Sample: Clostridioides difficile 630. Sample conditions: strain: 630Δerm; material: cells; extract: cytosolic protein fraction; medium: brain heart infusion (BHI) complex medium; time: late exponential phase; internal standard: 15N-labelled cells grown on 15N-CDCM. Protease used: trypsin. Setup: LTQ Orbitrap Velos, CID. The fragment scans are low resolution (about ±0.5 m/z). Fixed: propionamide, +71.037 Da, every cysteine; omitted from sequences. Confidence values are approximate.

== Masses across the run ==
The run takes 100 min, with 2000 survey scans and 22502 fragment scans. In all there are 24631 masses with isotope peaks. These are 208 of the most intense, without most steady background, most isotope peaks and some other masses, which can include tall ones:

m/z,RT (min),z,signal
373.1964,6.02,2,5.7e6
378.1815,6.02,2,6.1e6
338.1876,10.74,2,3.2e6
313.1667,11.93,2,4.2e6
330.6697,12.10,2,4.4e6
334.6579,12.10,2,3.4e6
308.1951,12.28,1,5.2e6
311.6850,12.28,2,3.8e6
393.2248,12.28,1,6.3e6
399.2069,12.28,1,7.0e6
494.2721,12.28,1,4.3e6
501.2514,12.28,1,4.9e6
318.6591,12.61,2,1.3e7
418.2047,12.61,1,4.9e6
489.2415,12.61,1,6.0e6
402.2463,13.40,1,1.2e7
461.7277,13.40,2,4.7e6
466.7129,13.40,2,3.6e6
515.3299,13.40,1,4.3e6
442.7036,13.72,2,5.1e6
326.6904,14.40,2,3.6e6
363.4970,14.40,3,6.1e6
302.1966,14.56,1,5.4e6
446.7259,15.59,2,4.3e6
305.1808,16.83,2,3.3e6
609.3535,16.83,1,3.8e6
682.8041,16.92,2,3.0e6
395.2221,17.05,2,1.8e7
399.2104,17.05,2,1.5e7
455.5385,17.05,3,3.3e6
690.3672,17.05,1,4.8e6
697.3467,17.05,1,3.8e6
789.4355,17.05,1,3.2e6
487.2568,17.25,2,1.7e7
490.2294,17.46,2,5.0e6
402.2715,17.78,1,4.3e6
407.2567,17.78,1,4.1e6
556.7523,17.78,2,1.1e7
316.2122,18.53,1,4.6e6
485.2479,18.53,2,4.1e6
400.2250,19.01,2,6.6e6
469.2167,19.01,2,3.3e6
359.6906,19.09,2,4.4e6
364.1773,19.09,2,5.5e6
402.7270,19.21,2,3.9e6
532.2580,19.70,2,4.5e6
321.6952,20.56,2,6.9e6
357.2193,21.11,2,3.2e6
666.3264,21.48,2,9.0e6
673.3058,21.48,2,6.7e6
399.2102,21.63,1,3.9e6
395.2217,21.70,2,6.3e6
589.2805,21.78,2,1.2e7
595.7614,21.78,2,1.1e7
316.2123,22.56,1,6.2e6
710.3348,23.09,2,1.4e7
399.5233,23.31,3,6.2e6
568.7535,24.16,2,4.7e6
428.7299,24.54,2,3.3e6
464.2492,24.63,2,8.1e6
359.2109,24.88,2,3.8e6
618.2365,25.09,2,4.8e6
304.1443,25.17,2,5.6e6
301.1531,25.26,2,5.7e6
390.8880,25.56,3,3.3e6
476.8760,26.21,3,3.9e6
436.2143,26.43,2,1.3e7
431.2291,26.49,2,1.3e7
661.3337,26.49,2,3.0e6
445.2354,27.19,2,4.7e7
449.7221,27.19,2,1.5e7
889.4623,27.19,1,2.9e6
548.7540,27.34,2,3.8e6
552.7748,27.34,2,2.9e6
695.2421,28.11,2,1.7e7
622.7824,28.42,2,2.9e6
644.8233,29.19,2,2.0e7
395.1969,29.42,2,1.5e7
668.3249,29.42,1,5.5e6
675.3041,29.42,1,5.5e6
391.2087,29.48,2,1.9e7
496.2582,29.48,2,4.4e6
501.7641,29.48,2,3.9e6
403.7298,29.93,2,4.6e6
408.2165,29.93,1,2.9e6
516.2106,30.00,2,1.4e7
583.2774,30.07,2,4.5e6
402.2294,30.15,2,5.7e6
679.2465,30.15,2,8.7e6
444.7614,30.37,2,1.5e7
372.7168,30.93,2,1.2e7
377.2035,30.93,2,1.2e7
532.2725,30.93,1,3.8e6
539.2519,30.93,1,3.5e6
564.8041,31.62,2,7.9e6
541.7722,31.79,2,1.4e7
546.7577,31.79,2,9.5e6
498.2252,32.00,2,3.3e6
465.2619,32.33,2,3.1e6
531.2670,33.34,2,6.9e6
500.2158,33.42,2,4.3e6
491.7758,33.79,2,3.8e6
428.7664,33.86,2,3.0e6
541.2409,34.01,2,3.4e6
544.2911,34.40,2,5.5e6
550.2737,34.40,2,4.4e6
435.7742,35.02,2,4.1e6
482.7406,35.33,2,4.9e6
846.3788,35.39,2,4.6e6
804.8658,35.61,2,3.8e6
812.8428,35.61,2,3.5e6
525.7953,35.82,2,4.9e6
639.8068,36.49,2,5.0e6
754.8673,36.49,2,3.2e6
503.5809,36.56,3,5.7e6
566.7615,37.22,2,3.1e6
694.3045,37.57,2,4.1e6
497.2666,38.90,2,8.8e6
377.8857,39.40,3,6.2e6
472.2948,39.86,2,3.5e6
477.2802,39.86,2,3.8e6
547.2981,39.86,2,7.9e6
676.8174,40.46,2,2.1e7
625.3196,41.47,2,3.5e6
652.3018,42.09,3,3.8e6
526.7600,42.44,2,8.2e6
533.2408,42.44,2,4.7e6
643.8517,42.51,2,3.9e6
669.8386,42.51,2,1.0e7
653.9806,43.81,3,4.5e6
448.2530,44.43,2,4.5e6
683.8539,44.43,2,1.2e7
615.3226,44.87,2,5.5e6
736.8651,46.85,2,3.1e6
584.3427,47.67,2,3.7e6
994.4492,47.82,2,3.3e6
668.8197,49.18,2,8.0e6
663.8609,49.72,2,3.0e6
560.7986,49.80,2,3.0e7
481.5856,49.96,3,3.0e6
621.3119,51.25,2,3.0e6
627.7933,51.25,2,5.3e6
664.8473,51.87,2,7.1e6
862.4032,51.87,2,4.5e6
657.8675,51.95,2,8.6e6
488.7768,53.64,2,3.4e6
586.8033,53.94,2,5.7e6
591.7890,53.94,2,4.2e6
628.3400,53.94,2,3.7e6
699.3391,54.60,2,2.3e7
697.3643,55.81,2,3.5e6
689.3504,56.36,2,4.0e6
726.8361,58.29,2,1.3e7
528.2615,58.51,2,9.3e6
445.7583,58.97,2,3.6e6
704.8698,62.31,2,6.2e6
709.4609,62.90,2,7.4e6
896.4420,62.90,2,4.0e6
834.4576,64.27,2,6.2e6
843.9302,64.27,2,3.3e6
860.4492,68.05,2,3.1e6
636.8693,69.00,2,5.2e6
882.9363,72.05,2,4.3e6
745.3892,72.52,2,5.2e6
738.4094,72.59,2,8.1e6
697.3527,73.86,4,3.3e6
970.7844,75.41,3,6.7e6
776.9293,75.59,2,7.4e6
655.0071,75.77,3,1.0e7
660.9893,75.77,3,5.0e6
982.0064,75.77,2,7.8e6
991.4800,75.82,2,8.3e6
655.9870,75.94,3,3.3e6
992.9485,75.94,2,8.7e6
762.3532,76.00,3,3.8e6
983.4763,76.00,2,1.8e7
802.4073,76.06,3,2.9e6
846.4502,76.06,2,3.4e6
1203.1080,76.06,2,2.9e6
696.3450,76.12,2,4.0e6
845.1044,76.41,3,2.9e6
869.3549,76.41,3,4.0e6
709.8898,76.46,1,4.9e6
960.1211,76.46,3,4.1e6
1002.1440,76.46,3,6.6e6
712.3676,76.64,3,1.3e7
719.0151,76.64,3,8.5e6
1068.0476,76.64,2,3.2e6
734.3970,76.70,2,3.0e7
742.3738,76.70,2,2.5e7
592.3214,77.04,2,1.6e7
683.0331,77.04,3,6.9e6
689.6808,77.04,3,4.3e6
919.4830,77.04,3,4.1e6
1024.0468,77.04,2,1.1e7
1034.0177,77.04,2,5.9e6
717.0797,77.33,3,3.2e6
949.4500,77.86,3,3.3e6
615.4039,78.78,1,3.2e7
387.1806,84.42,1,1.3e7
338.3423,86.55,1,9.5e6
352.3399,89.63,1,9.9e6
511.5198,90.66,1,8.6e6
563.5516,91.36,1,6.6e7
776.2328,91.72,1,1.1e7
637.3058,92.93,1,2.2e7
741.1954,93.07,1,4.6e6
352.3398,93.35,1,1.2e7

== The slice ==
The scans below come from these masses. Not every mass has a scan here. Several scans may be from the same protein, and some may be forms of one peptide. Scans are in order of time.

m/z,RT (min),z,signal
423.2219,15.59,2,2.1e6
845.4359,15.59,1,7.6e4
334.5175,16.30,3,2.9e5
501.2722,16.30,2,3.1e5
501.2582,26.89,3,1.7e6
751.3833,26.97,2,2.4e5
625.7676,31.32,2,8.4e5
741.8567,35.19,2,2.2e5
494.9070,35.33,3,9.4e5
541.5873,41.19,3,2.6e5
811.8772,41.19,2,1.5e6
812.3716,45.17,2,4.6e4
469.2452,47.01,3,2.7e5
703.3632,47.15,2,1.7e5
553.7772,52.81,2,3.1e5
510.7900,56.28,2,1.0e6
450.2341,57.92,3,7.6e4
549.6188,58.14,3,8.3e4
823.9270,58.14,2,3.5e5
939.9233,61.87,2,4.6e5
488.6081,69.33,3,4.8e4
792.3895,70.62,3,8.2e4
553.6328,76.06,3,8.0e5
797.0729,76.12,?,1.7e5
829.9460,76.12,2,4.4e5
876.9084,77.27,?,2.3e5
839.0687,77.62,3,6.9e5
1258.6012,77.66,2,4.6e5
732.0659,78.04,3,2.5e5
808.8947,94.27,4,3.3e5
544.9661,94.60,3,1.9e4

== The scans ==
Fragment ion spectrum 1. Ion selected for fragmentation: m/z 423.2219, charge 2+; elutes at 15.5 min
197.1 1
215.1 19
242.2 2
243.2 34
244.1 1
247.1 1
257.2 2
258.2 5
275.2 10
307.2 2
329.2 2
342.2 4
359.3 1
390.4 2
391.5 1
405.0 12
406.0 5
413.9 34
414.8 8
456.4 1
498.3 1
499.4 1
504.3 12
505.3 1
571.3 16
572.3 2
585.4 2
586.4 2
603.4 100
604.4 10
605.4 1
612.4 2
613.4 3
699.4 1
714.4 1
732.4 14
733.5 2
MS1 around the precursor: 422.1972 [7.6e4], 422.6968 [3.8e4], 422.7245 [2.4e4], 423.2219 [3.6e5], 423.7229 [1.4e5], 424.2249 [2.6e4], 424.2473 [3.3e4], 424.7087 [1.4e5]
Peak identities: 603.4 y5, 243.2 b2, 413.9 precursor-H2O++, 215.1 a2, 571.3 b5, 732.4 y6, 504.3 y4, 275.2 y2, 604.4 y5 isotope, 258.2 y2-NH3, 342.2 b3, 257.2 y2-H2O, 733.5 y6 isotope, 572.3 b5 isotope, 505.3 y4 isotope
Suggested sequence: IEVNDQK - 0.99
From: Cysteine--tRNA ligase (cysS, Q18CD5)

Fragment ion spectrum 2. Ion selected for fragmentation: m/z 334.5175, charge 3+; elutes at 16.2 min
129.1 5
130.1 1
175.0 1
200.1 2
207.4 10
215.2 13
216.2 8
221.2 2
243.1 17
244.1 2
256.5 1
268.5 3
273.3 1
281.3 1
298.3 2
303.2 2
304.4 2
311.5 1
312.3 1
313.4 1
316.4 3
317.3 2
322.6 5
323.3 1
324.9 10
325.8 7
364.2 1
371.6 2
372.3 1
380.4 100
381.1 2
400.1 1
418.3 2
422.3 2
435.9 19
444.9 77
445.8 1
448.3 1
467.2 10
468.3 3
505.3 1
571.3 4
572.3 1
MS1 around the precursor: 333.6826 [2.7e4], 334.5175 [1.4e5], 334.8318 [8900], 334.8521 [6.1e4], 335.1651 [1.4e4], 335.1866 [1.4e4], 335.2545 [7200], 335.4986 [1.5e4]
Peak identities: 380.4 y6++, 444.9 y7++, 435.9 y7-H2O++, 243.1 b2, 215.2 a2, 571.3 b5, 303.2 y2, 572.3 b5 isotope
Suggested sequence: IEVNDQKR - 0.99
From: Cysteine--tRNA ligase (cysS, Q18CD5)

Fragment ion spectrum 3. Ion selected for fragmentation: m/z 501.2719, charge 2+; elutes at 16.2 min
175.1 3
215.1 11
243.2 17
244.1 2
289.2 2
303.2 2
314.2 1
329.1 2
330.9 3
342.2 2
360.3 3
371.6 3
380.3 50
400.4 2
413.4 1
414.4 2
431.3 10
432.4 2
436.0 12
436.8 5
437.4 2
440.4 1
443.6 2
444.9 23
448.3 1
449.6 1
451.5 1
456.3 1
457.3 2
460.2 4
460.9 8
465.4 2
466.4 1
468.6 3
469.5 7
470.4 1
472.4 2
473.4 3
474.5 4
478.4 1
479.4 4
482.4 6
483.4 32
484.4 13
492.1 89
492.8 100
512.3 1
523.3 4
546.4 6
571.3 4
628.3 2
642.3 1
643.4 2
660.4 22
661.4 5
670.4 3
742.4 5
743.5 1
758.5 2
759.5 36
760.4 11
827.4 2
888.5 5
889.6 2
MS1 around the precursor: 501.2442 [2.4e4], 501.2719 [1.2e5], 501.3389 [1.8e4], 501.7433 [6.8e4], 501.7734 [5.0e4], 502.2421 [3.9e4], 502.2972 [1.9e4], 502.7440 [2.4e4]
Same neutral mass as scan 2, in a different charge state and at about the same time. Recurring here: that scan's b2, b5, y6++ and y7++.
Peak identities: 492.1 precursor-H2O++, 380.3 y6++, 759.5 y6, 444.9 y7++, 660.4 y5, 243.2 b2, 436.0 y7-H2O++, 760.4 y6 isotope, 215.1 a2, 431.3 y3, 546.4 y4, 742.4 y6-NH3, 661.4 y5 isotope, 888.5 y7, 571.3 b5, 175.1 y1, 330.9 y5++, 643.4 y5-NH3, 342.2 b3, 889.6 y7 isotope, 432.4 y3 isotope, 743.5 y6-NH3 isotope
Suggested sequence: IEVNDQKR - 0.99
From: Cysteine--tRNA ligase (cysS, Q18CD5)

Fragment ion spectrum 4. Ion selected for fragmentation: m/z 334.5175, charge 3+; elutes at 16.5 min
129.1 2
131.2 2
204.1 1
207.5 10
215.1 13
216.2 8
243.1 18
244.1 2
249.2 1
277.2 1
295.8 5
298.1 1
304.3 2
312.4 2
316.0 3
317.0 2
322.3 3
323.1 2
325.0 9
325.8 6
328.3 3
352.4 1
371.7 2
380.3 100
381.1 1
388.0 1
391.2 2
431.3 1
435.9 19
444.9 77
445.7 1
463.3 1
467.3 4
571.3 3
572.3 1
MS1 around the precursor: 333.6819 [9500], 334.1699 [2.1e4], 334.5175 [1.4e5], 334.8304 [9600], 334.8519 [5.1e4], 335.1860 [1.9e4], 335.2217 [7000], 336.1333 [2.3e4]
Same precursor as scan 2 and at about the same time. Recurring here: scan 2's b2, b5, y6++ and y7++.
Peak identities: 380.3 y6++, 444.9 y7++, 435.9 y7-H2O++, 243.1 b2, 215.1 a2, 571.3 b5, 572.3 b5 isotope
Suggested sequence: IEVNDQKR - 0.85; none of these - 0.15
From: Cysteine--tRNA ligase (cysS, Q18CD5)

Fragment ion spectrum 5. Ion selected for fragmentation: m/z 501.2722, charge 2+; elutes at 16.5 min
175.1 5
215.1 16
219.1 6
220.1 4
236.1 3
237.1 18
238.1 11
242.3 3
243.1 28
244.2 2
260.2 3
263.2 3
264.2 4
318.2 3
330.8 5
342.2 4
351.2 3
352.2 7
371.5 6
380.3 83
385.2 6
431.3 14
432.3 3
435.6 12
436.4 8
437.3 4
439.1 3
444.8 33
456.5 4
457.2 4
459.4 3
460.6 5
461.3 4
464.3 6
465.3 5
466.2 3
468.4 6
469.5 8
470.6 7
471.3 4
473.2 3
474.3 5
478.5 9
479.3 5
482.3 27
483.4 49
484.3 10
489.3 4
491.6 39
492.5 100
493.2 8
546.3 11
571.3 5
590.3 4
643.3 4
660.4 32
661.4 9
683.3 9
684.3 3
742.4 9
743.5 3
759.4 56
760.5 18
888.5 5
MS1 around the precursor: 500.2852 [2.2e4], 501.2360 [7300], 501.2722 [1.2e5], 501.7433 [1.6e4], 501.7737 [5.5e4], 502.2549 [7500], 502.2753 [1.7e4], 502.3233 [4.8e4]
Same precursor as scan 3 and at about the same time. Shared peaks include that scan's y1, y3, y4, y5, y6, y6++, y7 and y7++.
Peak identities: 492.5 precursor-H2O++, 380.3 y6++, 759.4 y6, 444.8 y7++, 660.4 y5, 243.1 b2, 760.5 y6 isotope, 215.1 a2, 431.3 y3, 546.3 y4, 661.4 y5 isotope, 742.4 y6-NH3, 493.2 precursor-NH3++, 888.5 y7, 571.3 b5, 175.1 y1, 643.3 y5-NH3, 342.2 b3, 743.5 y6-NH3 isotope, 432.3 y3 isotope
Suggested sequence: IEVNDQKR - 0.99
From: Cysteine--tRNA ligase (cysS, Q18CD5)

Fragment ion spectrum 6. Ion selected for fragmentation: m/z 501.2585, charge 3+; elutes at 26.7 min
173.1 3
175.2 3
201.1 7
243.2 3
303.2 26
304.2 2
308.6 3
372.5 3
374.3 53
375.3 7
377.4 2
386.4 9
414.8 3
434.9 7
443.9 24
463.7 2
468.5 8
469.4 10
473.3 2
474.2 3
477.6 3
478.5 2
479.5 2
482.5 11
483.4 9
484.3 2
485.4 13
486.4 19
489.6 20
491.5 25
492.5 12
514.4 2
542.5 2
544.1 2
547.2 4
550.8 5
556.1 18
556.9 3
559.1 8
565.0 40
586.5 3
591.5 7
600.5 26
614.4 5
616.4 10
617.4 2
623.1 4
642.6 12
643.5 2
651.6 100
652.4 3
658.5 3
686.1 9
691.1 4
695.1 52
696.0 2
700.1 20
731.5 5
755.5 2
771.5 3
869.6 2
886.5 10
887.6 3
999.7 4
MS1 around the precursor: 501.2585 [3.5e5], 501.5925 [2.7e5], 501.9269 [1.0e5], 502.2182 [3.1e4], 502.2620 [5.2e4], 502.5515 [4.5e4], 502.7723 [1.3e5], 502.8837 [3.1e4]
Peak identities: 651.6 y12++, 374.3 y4, 695.1 y13++, 565.0 b10++, 600.5 b11++, 303.2 y3, 491.5 b9-H2O++, 443.9 b8++, 556.1 b10-H2O++, 485.4 y5-H2O, 642.6 y12-H2O++ or b6, 616.4 y6, 886.5 b8, 386.4 b4 or b7++, 686.1 y13-H2O++, 559.1 y10++, 201.1 b2, 375.3 y4 isotope, 731.5 y7, 623.1 y11++, 999.7 b9, 887.6 b8 isotope, 173.1 a2, 771.5 b7, 175.2 y1, 617.4 y6 isotope, 514.4 b5
Suggested sequence: LSGQKQEDLEAGAR - 0.99
From: Cysteine--tRNA ligase (cysS, Q18CD5)

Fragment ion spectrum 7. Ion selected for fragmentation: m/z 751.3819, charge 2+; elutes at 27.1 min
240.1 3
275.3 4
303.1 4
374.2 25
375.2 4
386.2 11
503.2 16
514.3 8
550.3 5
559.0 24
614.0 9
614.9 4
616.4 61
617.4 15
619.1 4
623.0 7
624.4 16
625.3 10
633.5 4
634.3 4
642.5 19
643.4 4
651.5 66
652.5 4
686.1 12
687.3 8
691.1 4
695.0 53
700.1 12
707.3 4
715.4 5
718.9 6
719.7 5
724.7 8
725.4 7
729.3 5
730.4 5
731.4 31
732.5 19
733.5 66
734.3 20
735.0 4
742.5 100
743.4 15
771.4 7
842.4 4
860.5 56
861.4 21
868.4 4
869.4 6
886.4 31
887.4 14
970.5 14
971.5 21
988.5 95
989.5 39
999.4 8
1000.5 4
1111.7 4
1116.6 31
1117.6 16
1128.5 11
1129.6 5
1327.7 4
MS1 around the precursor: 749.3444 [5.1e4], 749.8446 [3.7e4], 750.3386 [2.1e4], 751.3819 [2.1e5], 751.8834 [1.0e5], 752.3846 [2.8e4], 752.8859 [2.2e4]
Same neutral mass as scan 6, in a different charge state and at about the same time. The peaks in common include that scan's y3, y4, y6, y7, y10++, y11++, y12++ and y13++.
Peak identities: 742.5 precursor-H2O++, 988.5 y9, 651.5 y12++, 616.4 y6, 860.5 y8, 695.0 y13++, 989.5 y9 isotope, 886.4 b8, 1116.6 y10, 731.4 y7, 374.2 y4, 559.0 y10++, 971.5 y9-NH3 or a9, 861.4 y8 isotope, 642.5 b6 or y12-H2O++, 732.5 y7 isotope, 503.2 y5, 1117.6 y10 isotope, 624.4 b6-H2O, 617.4 y6 isotope, 970.5 y9-H2O, 887.4 b8 isotope, 1128.5 b10, 386.2 b4, 614.0 y11-H2O++, 514.3 b5, 999.4 b9, 623.0 y11++, 771.4 b7, 869.4 b8-NH3, 1129.6 b10 isotope, 842.4 y8-H2O, 1000.5 b9 isotope, 375.2 y4 isotope, 868.4 b8-H2O, 303.1 y3, 1327.7 b13, 1111.7 b10-NH3, 240.1 b3-H2O
Suggested sequence: LSGQKQEDLEAGAR - 0.99
From: Cysteine--tRNA ligase (cysS, Q18CD5)

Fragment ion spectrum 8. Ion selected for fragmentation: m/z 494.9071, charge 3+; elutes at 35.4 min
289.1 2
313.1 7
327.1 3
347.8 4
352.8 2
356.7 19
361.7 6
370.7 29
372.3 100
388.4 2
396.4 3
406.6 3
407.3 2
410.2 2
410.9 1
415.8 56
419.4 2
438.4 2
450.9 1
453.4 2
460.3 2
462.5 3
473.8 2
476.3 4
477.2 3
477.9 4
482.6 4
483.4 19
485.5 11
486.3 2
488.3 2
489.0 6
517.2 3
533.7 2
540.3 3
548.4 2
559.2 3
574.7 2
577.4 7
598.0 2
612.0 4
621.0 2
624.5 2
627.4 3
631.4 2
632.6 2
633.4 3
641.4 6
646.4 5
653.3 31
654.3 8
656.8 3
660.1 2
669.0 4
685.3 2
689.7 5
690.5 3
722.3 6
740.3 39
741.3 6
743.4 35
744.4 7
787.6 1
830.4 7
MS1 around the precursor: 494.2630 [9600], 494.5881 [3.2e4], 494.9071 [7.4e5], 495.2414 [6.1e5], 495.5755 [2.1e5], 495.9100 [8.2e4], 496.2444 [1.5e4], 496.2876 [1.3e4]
Peak identities: 372.3 y7++, 415.8 y8++, 740.3 b7, 743.4 y7, 653.3 b6, 370.7 b7++, 483.4 b9++ or b4, 654.3 b6 isotope, 830.4 y8, 744.4 y7 isotope, 741.3 b7 isotope, 646.4 y6, 517.2 y5, 540.3 b5
Suggested sequence: SHEEGISPEEVAAK - 0.99
From: Cysteine--tRNA ligase (cysS, Q18CD5)

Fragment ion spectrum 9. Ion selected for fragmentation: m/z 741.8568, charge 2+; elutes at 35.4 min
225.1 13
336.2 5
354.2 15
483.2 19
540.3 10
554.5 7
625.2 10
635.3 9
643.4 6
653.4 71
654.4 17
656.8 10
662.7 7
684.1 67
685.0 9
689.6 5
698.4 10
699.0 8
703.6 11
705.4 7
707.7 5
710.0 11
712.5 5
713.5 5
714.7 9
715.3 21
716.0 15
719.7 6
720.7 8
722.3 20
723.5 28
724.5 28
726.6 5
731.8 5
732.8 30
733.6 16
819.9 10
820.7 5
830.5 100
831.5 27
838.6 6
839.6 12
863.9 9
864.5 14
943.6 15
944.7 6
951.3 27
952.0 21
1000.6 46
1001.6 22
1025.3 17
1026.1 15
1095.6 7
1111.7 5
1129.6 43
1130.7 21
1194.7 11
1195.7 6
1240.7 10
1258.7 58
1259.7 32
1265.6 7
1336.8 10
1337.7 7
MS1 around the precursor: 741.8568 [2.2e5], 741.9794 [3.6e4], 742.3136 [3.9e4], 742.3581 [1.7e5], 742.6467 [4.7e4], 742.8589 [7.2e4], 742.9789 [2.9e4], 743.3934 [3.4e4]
Same neutral mass as scan 8, in a different charge state and at about the same time. The peaks in common include scan 8's b5, b6 and y8.
Peak identities: 830.5 y8, 653.4 b6, 1258.7 y12, 1000.6 y10, 1129.6 y11, 1259.7 y12 isotope, 732.8 precursor-H2O++, 831.5 y8 isotope, 1001.6 y10 isotope, 1130.7 y11 isotope, 722.3 b7-H2O, 483.2 b4, 654.4 b6 isotope, 943.6 y9, 354.2 b3, 225.1 b2, 1194.7 b11, 540.3 b5, 1240.7 y12-H2O, 1336.8 b13, 698.4 y13++, 635.3 b6-H2O, 1337.7 b13 isotope, 1265.6 b12, 1095.6 b10, 1195.7 b11 isotope, 944.7 y9 isotope, 1111.7 y11-H2O, 726.6 y7-NH3, 336.2 b3-H2O, 689.6 y13-H2O++
Suggested sequence: SHEEGISPEEVAAK - 0.99
From: Cysteine--tRNA ligase (cysS, Q18CD5)

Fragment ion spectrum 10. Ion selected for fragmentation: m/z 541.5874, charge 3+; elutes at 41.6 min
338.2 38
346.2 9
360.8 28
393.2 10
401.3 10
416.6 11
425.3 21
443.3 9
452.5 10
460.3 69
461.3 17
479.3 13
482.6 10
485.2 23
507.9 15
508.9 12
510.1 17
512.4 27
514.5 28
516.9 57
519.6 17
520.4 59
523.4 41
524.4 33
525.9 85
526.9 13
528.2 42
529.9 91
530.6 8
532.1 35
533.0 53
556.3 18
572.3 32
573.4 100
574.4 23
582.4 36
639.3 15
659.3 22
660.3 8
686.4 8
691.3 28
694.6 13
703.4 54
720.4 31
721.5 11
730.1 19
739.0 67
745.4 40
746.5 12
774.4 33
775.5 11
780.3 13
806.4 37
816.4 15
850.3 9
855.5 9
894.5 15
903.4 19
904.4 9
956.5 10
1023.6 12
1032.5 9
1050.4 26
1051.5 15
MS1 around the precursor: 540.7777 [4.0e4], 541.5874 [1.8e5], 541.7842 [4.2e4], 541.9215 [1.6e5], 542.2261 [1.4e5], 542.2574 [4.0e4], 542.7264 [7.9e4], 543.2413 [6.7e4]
Peak identities: 573.4 y5, 525.9 b9++, 460.3 y4, 739.0 b13++, 516.9 b9-H2O++, 703.4 b12++, 582.4 b10++, 774.4 b7, 572.3 b5, 720.4 y6, 360.8 y6++, 1050.4 b9, 574.4 y5 isotope, 659.3 b6, 425.3 b4 or y7++, 903.4 b8, 556.3 y5-NH3, 461.3 y4 isotope, 639.3 b11++, 721.5 y6 isotope, 775.5 b7 isotope, 452.5 b8++, 904.4 b8 isotope, 346.2 y3, 443.3 y4-NH3 or b8-H2O++, 660.3 b6 isotope
Suggested sequence: NPVNFSDEM(+15.99)LNQAK - 0.99
From: Cysteine--tRNA ligase (cysS, Q18CD5)

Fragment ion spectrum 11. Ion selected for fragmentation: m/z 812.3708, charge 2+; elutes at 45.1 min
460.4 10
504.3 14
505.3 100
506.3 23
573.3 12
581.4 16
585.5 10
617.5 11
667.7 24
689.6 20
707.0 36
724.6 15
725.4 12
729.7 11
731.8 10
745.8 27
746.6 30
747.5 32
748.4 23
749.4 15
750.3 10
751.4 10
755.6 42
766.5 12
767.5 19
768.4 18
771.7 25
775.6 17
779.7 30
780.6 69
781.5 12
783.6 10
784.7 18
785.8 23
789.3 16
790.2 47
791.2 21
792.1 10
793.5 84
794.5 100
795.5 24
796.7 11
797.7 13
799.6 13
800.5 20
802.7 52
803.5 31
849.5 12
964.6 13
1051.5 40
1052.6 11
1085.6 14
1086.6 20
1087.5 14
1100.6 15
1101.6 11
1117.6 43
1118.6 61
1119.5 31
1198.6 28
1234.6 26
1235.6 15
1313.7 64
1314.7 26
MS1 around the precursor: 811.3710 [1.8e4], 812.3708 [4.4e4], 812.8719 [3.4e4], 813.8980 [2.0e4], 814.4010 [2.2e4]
Peak identities: 1313.7 y11, 755.6 y13++, 1051.5 y9, 707.0 y12++, 1198.6 y10, 1314.7 y11 isotope, 775.6 b7, 964.6 y8, 849.5 y7, 573.3 b5 or y5, 1052.6 y9 isotope, 460.4 y4
Suggested sequence: NPVN(+0.98)FSDEM(+15.99)LNQAK - 0.98
From: Cysteine--tRNA ligase (cysS, Q18CD5)

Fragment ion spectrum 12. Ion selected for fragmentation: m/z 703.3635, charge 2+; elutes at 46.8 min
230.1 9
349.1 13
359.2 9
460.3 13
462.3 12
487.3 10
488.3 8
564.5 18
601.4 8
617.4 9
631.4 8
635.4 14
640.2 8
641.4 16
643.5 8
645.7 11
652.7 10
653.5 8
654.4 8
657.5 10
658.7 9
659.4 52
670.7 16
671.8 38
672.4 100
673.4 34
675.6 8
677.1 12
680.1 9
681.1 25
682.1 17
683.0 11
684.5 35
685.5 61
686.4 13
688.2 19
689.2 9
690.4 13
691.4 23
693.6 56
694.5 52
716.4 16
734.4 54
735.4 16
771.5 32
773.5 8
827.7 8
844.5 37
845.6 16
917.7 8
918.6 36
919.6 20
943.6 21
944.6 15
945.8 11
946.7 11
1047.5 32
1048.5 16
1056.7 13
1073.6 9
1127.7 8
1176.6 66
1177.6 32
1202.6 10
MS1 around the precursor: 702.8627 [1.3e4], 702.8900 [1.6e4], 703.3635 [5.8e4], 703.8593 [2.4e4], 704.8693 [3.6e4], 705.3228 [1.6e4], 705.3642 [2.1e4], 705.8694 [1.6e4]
Peak identities: 672.4 y6, 1176.6 y10, 734.4 b6, 918.6 y8, 673.4 y6 isotope, 771.5 y7, 1047.5 y9, 1177.6 y10 isotope, 919.6 y8 isotope, 1048.5 y9 isotope, 735.4 b6 isotope, 716.4 b6-H2O, 635.4 b5, 460.3 a4, 1056.7 b9-NH3, 462.3 y4, 1202.6 b10, 1073.6 b9, 359.2 b3, 230.1 b2, 617.4 b5-H2O, 654.4 y6-H2O, 488.3 b4
Suggested sequence: TKEEFVPLEEGK - 0.99
From: Cysteine--tRNA ligase (cysS, Q18CD5)

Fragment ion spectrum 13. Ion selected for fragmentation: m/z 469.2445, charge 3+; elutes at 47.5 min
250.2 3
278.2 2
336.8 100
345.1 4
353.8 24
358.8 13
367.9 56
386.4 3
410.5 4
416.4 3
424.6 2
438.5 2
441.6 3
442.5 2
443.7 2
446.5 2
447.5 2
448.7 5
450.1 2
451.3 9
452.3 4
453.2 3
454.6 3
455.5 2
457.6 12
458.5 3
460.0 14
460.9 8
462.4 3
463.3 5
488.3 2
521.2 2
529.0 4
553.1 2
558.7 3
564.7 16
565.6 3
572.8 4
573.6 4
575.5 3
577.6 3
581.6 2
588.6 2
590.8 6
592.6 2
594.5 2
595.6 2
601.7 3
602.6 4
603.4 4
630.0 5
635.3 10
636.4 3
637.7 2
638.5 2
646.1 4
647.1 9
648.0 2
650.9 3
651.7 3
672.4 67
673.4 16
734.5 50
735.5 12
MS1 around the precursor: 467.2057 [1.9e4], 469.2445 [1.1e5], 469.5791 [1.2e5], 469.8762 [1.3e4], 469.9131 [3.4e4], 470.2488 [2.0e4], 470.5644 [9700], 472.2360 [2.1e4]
Same neutral mass as scan 12, at another charge. The peaks in common include scan 12's b4, b5, b6, y4 and y6.
Peak identities: 336.8 y6++, 672.4 y6, 367.9 b6++, 734.5 b6, 673.4 y6 isotope, 460.0 y8++, 358.8 b6-H2O++, 735.5 b6 isotope, 635.3 b5, 462.4 y4, 575.5 y5, 636.4 b5 isotope, 488.3 b4
Suggested sequence: TKEEFVPLEEGK - 0.99
From: Cysteine--tRNA ligase (cysS, Q18CD5)

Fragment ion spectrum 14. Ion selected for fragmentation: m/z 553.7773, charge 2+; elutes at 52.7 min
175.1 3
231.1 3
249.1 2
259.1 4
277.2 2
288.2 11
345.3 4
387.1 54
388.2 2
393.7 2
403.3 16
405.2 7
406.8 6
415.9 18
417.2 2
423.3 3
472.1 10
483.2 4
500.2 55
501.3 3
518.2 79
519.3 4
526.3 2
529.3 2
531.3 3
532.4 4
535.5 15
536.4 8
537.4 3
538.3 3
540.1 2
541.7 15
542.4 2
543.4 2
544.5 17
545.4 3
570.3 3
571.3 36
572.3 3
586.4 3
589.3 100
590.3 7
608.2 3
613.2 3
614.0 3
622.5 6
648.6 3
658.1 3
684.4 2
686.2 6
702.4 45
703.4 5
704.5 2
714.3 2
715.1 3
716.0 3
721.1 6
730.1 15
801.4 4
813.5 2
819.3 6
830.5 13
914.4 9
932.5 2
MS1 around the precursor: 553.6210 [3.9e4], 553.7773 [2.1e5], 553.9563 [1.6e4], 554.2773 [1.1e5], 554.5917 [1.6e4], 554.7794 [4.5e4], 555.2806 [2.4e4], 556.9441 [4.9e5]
Peak identities: 589.3 y5, 518.2 y4, 500.2 b4-H2O, 387.1 b3-H2O, 702.4 y6, 571.3 b5-H2O, 415.9 y7++, 544.5 precursor-H2O++, 403.3 y3, 830.5 y7, 288.2 y2, 914.4 b8-H2O, 405.2 b3, 590.3 y5 isotope, 819.3 b7, 686.2 b6-H2O, 703.4 y6 isotope, 801.4 b7-H2O, 259.1 b2-H2O, 519.3 y4 isotope, 175.1 y1, 813.5 y7-NH3, 277.2 b2, 684.4 y6-H2O, 249.1 a2, 932.5 b8
Suggested sequence: EFQLADDIR - 0.99
From: Cysteine--tRNA ligase (cysS, Q18CD5)

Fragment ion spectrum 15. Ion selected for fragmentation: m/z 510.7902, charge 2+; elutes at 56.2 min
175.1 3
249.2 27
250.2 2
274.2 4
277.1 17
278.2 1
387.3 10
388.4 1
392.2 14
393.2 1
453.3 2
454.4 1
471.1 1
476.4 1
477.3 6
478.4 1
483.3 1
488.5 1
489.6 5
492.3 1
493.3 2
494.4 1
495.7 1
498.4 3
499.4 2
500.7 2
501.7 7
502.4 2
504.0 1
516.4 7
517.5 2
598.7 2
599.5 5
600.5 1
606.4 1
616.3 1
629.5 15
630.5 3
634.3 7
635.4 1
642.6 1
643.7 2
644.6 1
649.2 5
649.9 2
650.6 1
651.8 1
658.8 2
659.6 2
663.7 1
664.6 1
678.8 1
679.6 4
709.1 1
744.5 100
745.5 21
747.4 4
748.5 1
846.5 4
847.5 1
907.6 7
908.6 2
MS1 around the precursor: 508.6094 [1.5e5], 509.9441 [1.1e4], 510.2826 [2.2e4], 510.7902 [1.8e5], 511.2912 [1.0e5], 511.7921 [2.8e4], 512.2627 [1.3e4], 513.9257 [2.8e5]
Peak identities: 744.5 y6, 249.2 a2, 745.5 y6 isotope, 277.1 b2, 629.5 y5, 392.2 b3, 387.3 y3, 516.4 y4, 907.6 y7, 634.3 b5, 477.3 a4, 274.2 y2, 846.5 b7, 747.4 b6, 498.4 y4-H2O, 630.5 y5 isotope, 175.1 y1, 908.6 y7 isotope, 517.5 y4 isotope, 393.2 b3 isotope, 635.4 b5 isotope, 748.5 b6 isotope, 847.5 b7 isotope, 388.4 y3 isotope
Suggested sequence: LYDLEIVR - 0.99
From: Cysteine--tRNA ligase (cysS, Q18CD5)

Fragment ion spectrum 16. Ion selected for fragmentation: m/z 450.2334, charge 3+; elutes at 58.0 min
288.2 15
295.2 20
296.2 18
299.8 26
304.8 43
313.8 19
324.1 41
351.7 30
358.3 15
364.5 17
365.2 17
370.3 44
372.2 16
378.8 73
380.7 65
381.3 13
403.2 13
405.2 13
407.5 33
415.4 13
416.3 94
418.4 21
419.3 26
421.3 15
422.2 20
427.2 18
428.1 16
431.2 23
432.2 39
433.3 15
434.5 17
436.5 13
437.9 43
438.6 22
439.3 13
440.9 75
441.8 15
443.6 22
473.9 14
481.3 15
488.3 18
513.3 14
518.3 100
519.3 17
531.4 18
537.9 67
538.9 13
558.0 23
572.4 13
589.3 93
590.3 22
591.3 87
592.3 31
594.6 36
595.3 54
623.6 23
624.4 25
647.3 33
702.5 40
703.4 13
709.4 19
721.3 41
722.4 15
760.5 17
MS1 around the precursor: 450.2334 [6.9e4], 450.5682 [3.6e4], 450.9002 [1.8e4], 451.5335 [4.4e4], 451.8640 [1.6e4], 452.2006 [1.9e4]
Compared with scan 14, this peptide measures about 242.14 Da heavier. Shared peaks include scan 14's y2, y3, y4, y5 and y6. Moved by the same mass: scan 14's b3 to 647.3 (b5 here).
Peak identities: 518.3 y4, 589.3 y5, 380.7 b6++, 324.1 b5++, 702.5 y6, 647.3 b5, 351.7 y6++, 590.3 y5 isotope, 295.2 y5++, 531.4 b9++, 760.5 b6, 372.2 b3, 288.2 y2, 473.9 b8++, 403.2 y3, 703.4 y6 isotope
Suggested sequence: NKEFQLADDIR - 0.99
From: Cysteine--tRNA ligase (cysS, Q18CD5)

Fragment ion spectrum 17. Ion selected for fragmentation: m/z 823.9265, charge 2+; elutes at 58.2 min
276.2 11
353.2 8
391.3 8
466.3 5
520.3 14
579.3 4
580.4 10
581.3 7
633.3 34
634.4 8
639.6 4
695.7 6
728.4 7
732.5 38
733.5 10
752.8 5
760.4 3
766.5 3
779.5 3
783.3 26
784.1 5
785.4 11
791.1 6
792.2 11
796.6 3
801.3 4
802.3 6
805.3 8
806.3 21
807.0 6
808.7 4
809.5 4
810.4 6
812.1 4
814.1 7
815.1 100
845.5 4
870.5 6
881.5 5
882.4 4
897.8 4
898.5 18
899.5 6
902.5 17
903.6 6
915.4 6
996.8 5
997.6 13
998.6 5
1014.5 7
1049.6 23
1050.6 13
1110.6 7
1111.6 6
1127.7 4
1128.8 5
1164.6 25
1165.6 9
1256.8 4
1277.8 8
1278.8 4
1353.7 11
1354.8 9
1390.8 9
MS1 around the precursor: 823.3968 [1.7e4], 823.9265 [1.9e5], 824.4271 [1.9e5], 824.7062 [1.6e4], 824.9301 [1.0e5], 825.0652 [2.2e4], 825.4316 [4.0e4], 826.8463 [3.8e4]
Peak identities: 815.1 precursor-H2O++, 732.5 y6, 633.3 y5, 1164.6 y10, 1049.6 y9, 898.5 b8-NH3, 902.5 y8, 520.3 y4, 997.6 b9-NH3, 1050.6 y9 isotope, 1353.7 b12-H2O, 276.2 y2, 785.4 b7-NH3, 733.5 y6 isotope, 580.4 b5-H2O, 1165.6 y10 isotope, 1390.8 y12, 1354.8 b12-H2O isotope, 634.4 y5 isotope, 1277.8 y11, 391.3 y3, 353.2 b3-NH3, 1014.5 b9, 728.4 b6-NH3, 1110.6 b10-NH3, 802.3 b7, 903.6 y8 isotope, 1111.6 b10-NH3 isotope, 915.4 b8, 899.5 b8-NH3 isotope, 466.3 b4-NH3, 998.6 b9-NH3 isotope, 639.6 y11++, 1278.8 y11 isotope, 1127.7 b10, 845.5 y7, 1256.8 b11
Suggested sequence: QQLLDM(+15.99)GIVLEDTR - 0.99
From: Cysteine--tRNA ligase (cysS, Q18CD5)

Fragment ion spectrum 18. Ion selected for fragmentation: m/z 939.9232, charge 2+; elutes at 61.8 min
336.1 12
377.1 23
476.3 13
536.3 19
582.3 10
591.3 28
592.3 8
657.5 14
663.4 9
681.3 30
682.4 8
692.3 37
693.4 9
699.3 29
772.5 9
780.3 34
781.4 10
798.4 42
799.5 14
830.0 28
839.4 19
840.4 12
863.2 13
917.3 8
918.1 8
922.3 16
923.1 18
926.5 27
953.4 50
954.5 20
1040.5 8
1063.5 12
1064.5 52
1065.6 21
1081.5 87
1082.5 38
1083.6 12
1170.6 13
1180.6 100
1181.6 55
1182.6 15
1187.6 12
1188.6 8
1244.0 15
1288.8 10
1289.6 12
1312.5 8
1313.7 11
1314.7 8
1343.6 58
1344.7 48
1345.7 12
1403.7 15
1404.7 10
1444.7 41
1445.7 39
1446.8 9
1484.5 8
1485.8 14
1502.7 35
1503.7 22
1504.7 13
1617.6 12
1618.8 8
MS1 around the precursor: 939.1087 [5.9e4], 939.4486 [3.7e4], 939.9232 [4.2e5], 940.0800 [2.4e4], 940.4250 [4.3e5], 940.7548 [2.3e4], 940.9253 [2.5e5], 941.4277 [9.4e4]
Peak identities: 1180.6 y10, 1081.5 y9, 1343.6 y11, 1181.6 y10 isotope, 1064.5 y9-NH3, 953.4 y8, 1344.7 y11 isotope, 798.4 b7, 1444.7 y12, 1445.7 y12 isotope, 1082.5 y9 isotope, 692.3 y6, 1502.7 b13, 780.3 b7-H2O, 681.3 b6-H2O, 699.3 b6, 591.3 y5, 830.0 y14++, 926.5 b8, 377.1 y3, 1503.7 b13 isotope, 1065.6 y9-NH3 isotope, 954.5 y8 isotope, 839.4 y7, 536.3 b5, 1403.7 b12, 799.5 b7 isotope, 1485.8 b13-NH3, 476.3 y4, 1617.6 b14, 1187.6 b10, 840.4 y7 isotope, 336.1 b3, 1063.5 y9-H2O, 781.4 b7-H2O isotope, 1404.7 b12 isotope, 772.5 y13++, 693.4 y6 isotope, 1618.8 b14 isotope, 682.4 b6-H2O isotope, 1040.5 b9, 1188.6 b10 isotope, 592.3 y5 isotope
Suggested sequence: GYDVTYVQNFTDVDDK - 0.99
From: Cysteine--tRNA ligase (cysS, Q18CD5)

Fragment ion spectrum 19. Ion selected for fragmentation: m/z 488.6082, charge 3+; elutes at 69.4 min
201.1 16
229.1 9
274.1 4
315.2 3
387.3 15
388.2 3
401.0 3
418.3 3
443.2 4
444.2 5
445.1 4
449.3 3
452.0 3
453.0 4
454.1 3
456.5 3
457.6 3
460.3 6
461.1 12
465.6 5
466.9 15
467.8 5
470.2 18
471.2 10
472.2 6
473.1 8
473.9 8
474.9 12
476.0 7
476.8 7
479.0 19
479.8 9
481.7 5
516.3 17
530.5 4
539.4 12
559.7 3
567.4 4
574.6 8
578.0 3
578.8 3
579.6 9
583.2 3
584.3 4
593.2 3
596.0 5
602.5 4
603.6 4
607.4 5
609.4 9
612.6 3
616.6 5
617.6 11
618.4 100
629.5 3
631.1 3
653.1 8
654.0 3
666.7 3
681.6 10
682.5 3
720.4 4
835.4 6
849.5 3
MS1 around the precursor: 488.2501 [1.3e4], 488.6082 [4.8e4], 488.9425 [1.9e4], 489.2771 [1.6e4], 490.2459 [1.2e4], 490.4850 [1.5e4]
Relative to scan 15, the neutral mass is about 443.24 Da heavier. Recurring here: scan 15's y2, y3, y4 and y5. Moved by the same mass: that scan's b2 to 720.4 (b6 here), b3 to 835.4 (b7 here).
Peak identities: 618.4 y10++, 516.3 y4, 201.1 a2, 387.3 y3, 539.4 b9++ or b5-H2O, 474.9 b8++, 229.1 b2, 609.4 y10-H2O++, 835.4 b7, 444.2 b4, 720.4 b6, 274.1 y2, 388.2 y3 isotope, 629.5 y5
Suggested sequence: DISKLYDLEIVR - 0.99
From: Cysteine--tRNA ligase (cysS, Q18CD5)

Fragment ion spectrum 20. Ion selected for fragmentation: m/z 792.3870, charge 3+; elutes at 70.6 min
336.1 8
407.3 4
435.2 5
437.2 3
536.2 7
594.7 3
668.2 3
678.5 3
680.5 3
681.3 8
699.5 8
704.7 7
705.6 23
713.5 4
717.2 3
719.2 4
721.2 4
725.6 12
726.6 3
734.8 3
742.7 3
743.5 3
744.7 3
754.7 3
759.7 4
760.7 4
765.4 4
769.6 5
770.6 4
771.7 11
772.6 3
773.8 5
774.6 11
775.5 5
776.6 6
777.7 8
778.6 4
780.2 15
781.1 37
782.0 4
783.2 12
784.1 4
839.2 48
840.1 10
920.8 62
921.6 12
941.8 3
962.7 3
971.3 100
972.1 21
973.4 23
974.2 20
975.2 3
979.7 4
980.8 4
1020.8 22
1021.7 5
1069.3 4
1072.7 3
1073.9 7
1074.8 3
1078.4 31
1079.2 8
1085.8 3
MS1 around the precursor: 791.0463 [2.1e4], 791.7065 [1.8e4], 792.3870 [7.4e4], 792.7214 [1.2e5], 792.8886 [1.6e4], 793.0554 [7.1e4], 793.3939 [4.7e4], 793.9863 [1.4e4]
Against scan 18, the neutral mass is about 496.31 Da heavier. Recurring here: that scan's b3, b5 and b6. Moved by the same mass, divided by the ion's charge: scan 18's y13++ to 1020.8 (y17++ here), y14++ to 1078.4 (y18++ here).
Peak identities: 971.3 y16++, 920.8 y15++, 839.2 y14++, 1078.4 y18++, 1020.8 y17++, 780.2 b7-H2O or y13-H2O++, 725.6 y12++, 336.1 b3, 681.3 b6-H2O, 699.5 b6, 536.2 b5, 435.2 b4
Suggested sequence: GYDVTYVQNFTDVDDKIINR - 0.99
From: Cysteine--tRNA ligase (cysS, Q18CD5)

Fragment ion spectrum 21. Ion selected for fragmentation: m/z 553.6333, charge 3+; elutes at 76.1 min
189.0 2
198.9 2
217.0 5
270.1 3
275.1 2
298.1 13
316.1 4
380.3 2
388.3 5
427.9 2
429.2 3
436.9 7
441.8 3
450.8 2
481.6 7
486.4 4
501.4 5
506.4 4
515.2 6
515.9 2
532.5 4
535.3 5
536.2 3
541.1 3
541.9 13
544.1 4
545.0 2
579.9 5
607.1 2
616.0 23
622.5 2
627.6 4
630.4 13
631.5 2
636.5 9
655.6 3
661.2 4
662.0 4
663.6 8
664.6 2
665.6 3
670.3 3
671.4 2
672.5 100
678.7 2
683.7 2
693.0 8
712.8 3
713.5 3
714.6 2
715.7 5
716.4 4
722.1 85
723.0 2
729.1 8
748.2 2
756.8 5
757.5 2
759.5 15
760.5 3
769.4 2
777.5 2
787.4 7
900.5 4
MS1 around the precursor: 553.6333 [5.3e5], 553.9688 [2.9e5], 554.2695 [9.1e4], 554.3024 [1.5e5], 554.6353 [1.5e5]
Peak identities: 672.5 y11++, 722.1 y12++, 616.0 y10++, 759.5 y6, 630.4 y5, 298.1 b3-H2O, 636.5 b11++, 436.9 y7++, 787.4 b7, 388.3 y3, 501.4 y4, 579.9 b10++, 217.0 b2, 900.5 b8, 316.1 b3, 760.5 y6 isotope, 429.2 b4, 450.8 b8++, 631.5 y5 isotope
Suggested sequence: DTVLDKDIEELIQK - 0.99
From: Cysteine--tRNA ligase (cysS, Q18CD5)

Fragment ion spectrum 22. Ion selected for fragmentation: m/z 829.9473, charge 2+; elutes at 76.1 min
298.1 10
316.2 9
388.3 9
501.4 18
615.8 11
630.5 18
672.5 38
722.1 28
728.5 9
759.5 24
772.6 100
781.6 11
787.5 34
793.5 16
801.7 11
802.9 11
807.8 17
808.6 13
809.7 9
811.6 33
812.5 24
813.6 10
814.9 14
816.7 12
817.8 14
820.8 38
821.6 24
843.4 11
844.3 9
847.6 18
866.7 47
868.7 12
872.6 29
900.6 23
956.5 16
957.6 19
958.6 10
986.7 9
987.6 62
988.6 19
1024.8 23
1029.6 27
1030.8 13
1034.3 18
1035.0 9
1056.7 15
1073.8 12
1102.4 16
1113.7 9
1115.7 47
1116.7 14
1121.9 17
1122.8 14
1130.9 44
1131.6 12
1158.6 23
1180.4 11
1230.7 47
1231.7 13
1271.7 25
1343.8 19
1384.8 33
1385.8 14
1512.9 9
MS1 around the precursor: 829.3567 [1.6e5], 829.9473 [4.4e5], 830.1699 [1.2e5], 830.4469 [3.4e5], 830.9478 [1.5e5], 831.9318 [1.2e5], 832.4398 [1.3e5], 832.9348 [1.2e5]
The same neutral mass as scan 21, at another charge and at about the same time. Shared peaks include that scan's b3, b7, b8, y3, y4, y5, y6 and y12++.
Peak identities: 772.6 y13++, 987.6 y8, 1115.7 y9, 1230.7 y10, 820.8 precursor-H2O++, 672.5 b6 or y11++, 787.5 b7, 1384.8 b12, 872.6 y7, 722.1 y12++, 1029.6 b9, 1271.7 b11, 759.5 y6, 1158.6 b10, 900.6 b8, 988.6 y8 isotope, 1343.8 y11, 630.5 y5, 501.4 y4, 1116.7 y9 isotope, 1385.8 b12 isotope, 1030.8 b9 isotope, 1231.7 y10 isotope, 1512.9 b13, 388.3 y3, 316.2 b3
Suggested sequence: DTVLDKDIEELIQK - 0.99
From: Cysteine--tRNA ligase (cysS, Q18CD5)

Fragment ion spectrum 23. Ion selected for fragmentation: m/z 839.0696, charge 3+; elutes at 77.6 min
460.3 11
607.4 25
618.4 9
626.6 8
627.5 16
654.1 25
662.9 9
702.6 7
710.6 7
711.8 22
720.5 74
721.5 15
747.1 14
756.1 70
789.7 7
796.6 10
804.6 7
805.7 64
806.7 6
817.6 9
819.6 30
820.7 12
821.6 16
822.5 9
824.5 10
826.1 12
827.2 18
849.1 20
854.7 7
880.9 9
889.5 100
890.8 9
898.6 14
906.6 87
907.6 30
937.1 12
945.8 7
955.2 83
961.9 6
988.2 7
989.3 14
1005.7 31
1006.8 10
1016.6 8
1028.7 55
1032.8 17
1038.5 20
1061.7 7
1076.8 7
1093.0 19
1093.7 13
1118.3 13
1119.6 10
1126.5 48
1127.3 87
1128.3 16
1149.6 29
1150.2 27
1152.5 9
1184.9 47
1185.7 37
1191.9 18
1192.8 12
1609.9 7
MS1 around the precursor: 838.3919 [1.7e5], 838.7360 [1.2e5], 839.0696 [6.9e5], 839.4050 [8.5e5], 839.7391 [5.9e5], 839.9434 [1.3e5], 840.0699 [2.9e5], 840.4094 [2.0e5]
Peak identities: 889.5 b17-H2O++, 906.6 y8, 955.2 b18++, 720.5 y6, 756.1 b14++, 805.7 b15++, 1028.7 b19++, 1184.9 y22++ or b22++, 1005.7 y9, 819.6 y7, 907.6 y8 isotope, 1149.6 b21++, 654.1 b12-H2O++, 607.4 y5, 1038.5 b9, 849.1 b16++, 1093.0 b20++, 1191.9 y11, 627.5 b11++, 721.5 y6 isotope, 898.6 b17++, 820.7 y7 isotope, 1192.8 y11 isotope, 460.3 y4, 796.6 b15-H2O++, 1006.8 y9 isotope, 618.4 b11-H2O++, 1152.5 b10, 662.9 b12++, 1061.7 y20-H2O++, 1076.8 y10, 1609.9 b15, 961.9 y18++
Suggested sequence: FIDAM(+15.99)DDDVNTADAVSVIFELAK - 0.99
From: Cysteine--tRNA ligase (cysS, Q18CD5)

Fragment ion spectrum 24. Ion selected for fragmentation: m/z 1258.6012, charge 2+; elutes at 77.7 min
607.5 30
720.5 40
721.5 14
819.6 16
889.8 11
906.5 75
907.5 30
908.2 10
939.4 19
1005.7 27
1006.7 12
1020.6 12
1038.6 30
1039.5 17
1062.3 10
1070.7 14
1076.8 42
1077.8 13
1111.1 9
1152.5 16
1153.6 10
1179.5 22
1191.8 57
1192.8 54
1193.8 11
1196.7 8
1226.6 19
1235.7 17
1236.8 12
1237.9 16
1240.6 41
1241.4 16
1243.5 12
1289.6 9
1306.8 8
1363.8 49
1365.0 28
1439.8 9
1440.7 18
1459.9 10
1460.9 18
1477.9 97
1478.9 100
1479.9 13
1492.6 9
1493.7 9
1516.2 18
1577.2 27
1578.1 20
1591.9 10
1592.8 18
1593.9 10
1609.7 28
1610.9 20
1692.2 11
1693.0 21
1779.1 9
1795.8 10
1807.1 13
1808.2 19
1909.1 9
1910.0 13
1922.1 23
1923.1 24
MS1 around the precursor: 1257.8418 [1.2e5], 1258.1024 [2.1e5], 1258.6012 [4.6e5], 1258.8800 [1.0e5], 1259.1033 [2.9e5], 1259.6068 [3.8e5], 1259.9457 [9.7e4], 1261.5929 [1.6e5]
Peak identities: 1478.9 y14 isotope, 1477.9 y14, 906.5 y8, 1191.8 y11, 1192.8 y11 isotope, 1363.8 y13, 1076.8 y10, 720.5 y6, 907.5 y8 isotope, 1038.6 b9, 607.5 y5, 1609.7 b15, 1365.0 y13 isotope, 1005.7 y9, 1923.1 y18 isotope, 1922.1 y18, 939.4 b8, 1460.9 y14-NH3, 1039.5 b9 isotope, 819.6 y7, 1152.5 b10, 1070.7 y20++, 721.5 y6 isotope, 1077.8 y10 isotope, 1910.0 b18 isotope, 1807.1 y17, 1020.6 b9-H2O, 1006.7 y9 isotope, 1795.8 b17, 1153.6 b10 isotope, 1459.9 y14-H2O, 1909.1 b18, 1493.7 b14-NH3, 1492.6 b14-H2O, 1439.8 b13
Suggested sequence: FIDAM(+15.99)DDDVNTADAVSVIFELAK isolated at M+1 - 0.99
From: Cysteine--tRNA ligase (cysS, Q18CD5)

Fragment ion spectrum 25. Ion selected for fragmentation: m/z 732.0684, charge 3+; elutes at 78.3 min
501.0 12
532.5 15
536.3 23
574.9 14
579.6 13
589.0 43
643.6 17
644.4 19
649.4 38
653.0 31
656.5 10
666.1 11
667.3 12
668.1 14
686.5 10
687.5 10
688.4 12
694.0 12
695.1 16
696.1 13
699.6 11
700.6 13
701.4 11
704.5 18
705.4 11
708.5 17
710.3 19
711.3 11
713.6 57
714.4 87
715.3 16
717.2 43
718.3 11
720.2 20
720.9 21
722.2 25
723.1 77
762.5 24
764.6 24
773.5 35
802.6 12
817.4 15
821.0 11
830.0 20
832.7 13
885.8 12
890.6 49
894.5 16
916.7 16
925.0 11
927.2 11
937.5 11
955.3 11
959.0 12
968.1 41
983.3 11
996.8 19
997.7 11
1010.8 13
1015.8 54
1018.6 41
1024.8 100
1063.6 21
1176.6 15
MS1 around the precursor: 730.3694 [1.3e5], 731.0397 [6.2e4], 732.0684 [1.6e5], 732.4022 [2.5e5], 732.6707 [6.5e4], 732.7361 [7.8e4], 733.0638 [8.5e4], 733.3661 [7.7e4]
Peak identities: 1024.8 b18++, 890.6 y7, 589.0 b11++, 717.2 b13++, 968.1 b17++, 1018.6 y8, 649.4 y5, 773.5 b14++, 653.0 b12++, 762.5 y6, 536.3 y4, 1063.6 b10, 830.0 b15++, 894.5 b16++, 532.5 b10++, 1176.6 b11
Suggested sequence: ATVHPQVTDNIQQIIEFIK - 0.99
From: Cysteine--tRNA ligase (cysS, Q18CD5)

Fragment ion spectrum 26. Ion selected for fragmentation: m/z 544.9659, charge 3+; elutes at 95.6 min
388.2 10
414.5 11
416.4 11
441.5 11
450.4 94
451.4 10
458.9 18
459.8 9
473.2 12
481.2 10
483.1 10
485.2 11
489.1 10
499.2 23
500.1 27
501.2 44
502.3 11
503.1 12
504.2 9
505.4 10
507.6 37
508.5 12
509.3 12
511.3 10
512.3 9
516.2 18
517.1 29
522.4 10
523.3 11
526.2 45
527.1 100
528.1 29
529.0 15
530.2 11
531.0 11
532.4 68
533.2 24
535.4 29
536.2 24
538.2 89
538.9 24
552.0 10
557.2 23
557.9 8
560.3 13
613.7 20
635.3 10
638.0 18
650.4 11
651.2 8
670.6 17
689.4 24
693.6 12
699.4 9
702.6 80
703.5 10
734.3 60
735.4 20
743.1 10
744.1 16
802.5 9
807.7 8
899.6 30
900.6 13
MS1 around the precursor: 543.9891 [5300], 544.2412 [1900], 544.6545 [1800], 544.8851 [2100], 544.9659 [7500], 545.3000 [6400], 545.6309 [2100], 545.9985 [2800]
Relative to scan 12, this peptide measures about 227.16 Da heavier. Shared peaks include scan 12's b5 and b6. Shifted by that mass: scan 12's y4 to 689.4 (y6 here), y6 to 899.6 (y8 here).
Peak identities: 450.4 y8++, 702.6 y12++, 734.3 b6, 899.6 y8, 500.1 y9++, 689.4 y6, 735.4 b6 isotope, 638.0 y11++, 744.1 b13++, 560.3 y5, 900.6 y8 isotope, 416.4 b7++, 635.3 b5, 802.5 y7
Suggested sequence: TKEEFVPLEEGKVK - 0.99
From: Cysteine--tRNA ligase (cysS, Q18CD5)

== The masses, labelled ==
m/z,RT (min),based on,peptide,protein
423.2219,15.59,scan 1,IEVNDQK,cysS
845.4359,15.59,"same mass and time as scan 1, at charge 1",IEVNDQK,cysS
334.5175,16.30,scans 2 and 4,IEVNDQKR,cysS
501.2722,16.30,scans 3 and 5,IEVNDQKR,cysS
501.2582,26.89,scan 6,LSGQKQEDLEAGAR,cysS
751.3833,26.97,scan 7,LSGQKQEDLEAGAR,cysS
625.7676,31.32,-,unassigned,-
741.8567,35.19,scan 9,SHEEGISPEEVAAK,cysS
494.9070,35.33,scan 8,SHEEGISPEEVAAK,cysS
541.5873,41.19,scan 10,NPVNFSDEM(+15.99)LNQAK,cysS
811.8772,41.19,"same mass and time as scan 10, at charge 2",NPVNFSDEM(+15.99)LNQAK,cysS
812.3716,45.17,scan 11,NPVN(+0.98)FSDEM(+15.99)LNQAK,cysS
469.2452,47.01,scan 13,TKEEFVPLEEGK,cysS
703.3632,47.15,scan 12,TKEEFVPLEEGK,cysS
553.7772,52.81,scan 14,EFQLADDIR,cysS
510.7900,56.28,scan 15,LYDLEIVR,cysS
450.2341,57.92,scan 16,NKEFQLADDIR,cysS
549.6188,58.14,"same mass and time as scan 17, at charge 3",QQLLDM(+15.99)GIVLEDTR,cysS
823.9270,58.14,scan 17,QQLLDM(+15.99)GIVLEDTR,cysS
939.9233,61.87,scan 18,GYDVTYVQNFTDVDDK,cysS
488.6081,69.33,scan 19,DISKLYDLEIVR,cysS
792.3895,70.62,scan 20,GYDVTYVQNFTDVDDKIINR,cysS
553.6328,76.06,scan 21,DTVLDKDIEELIQK,cysS
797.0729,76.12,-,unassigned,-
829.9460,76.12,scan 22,DTVLDKDIEELIQK,cysS
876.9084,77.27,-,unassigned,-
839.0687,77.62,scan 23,FIDAM(+15.99)DDDVNTADAVSVIFELAK,cysS
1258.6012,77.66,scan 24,FIDAM(+15.99)DDDVNTADAVSVIFELAK isolated at M+1,cysS
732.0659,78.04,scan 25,ATVHPQVTDNIQQIIEFIK,cysS
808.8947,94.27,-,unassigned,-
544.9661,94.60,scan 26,TKEEFVPLEEGKVK,cysS

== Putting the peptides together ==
- Scans 1, 2, 3, 4, 5, 6, 7, 8, 9, 10, 11, 12, 13, 14, 15, 16, 17, 18, 19, 20, 21, 22, 23, 24, 25 and 26: 17 peptides of Cysteine--tRNA ligase (cysS, Q18CD5). These scans cover residues 10-23, 57-90, 107-125, 153-174, 277-288, 298-311, 354-376, 413-426 and 433-457 of its 465 residues.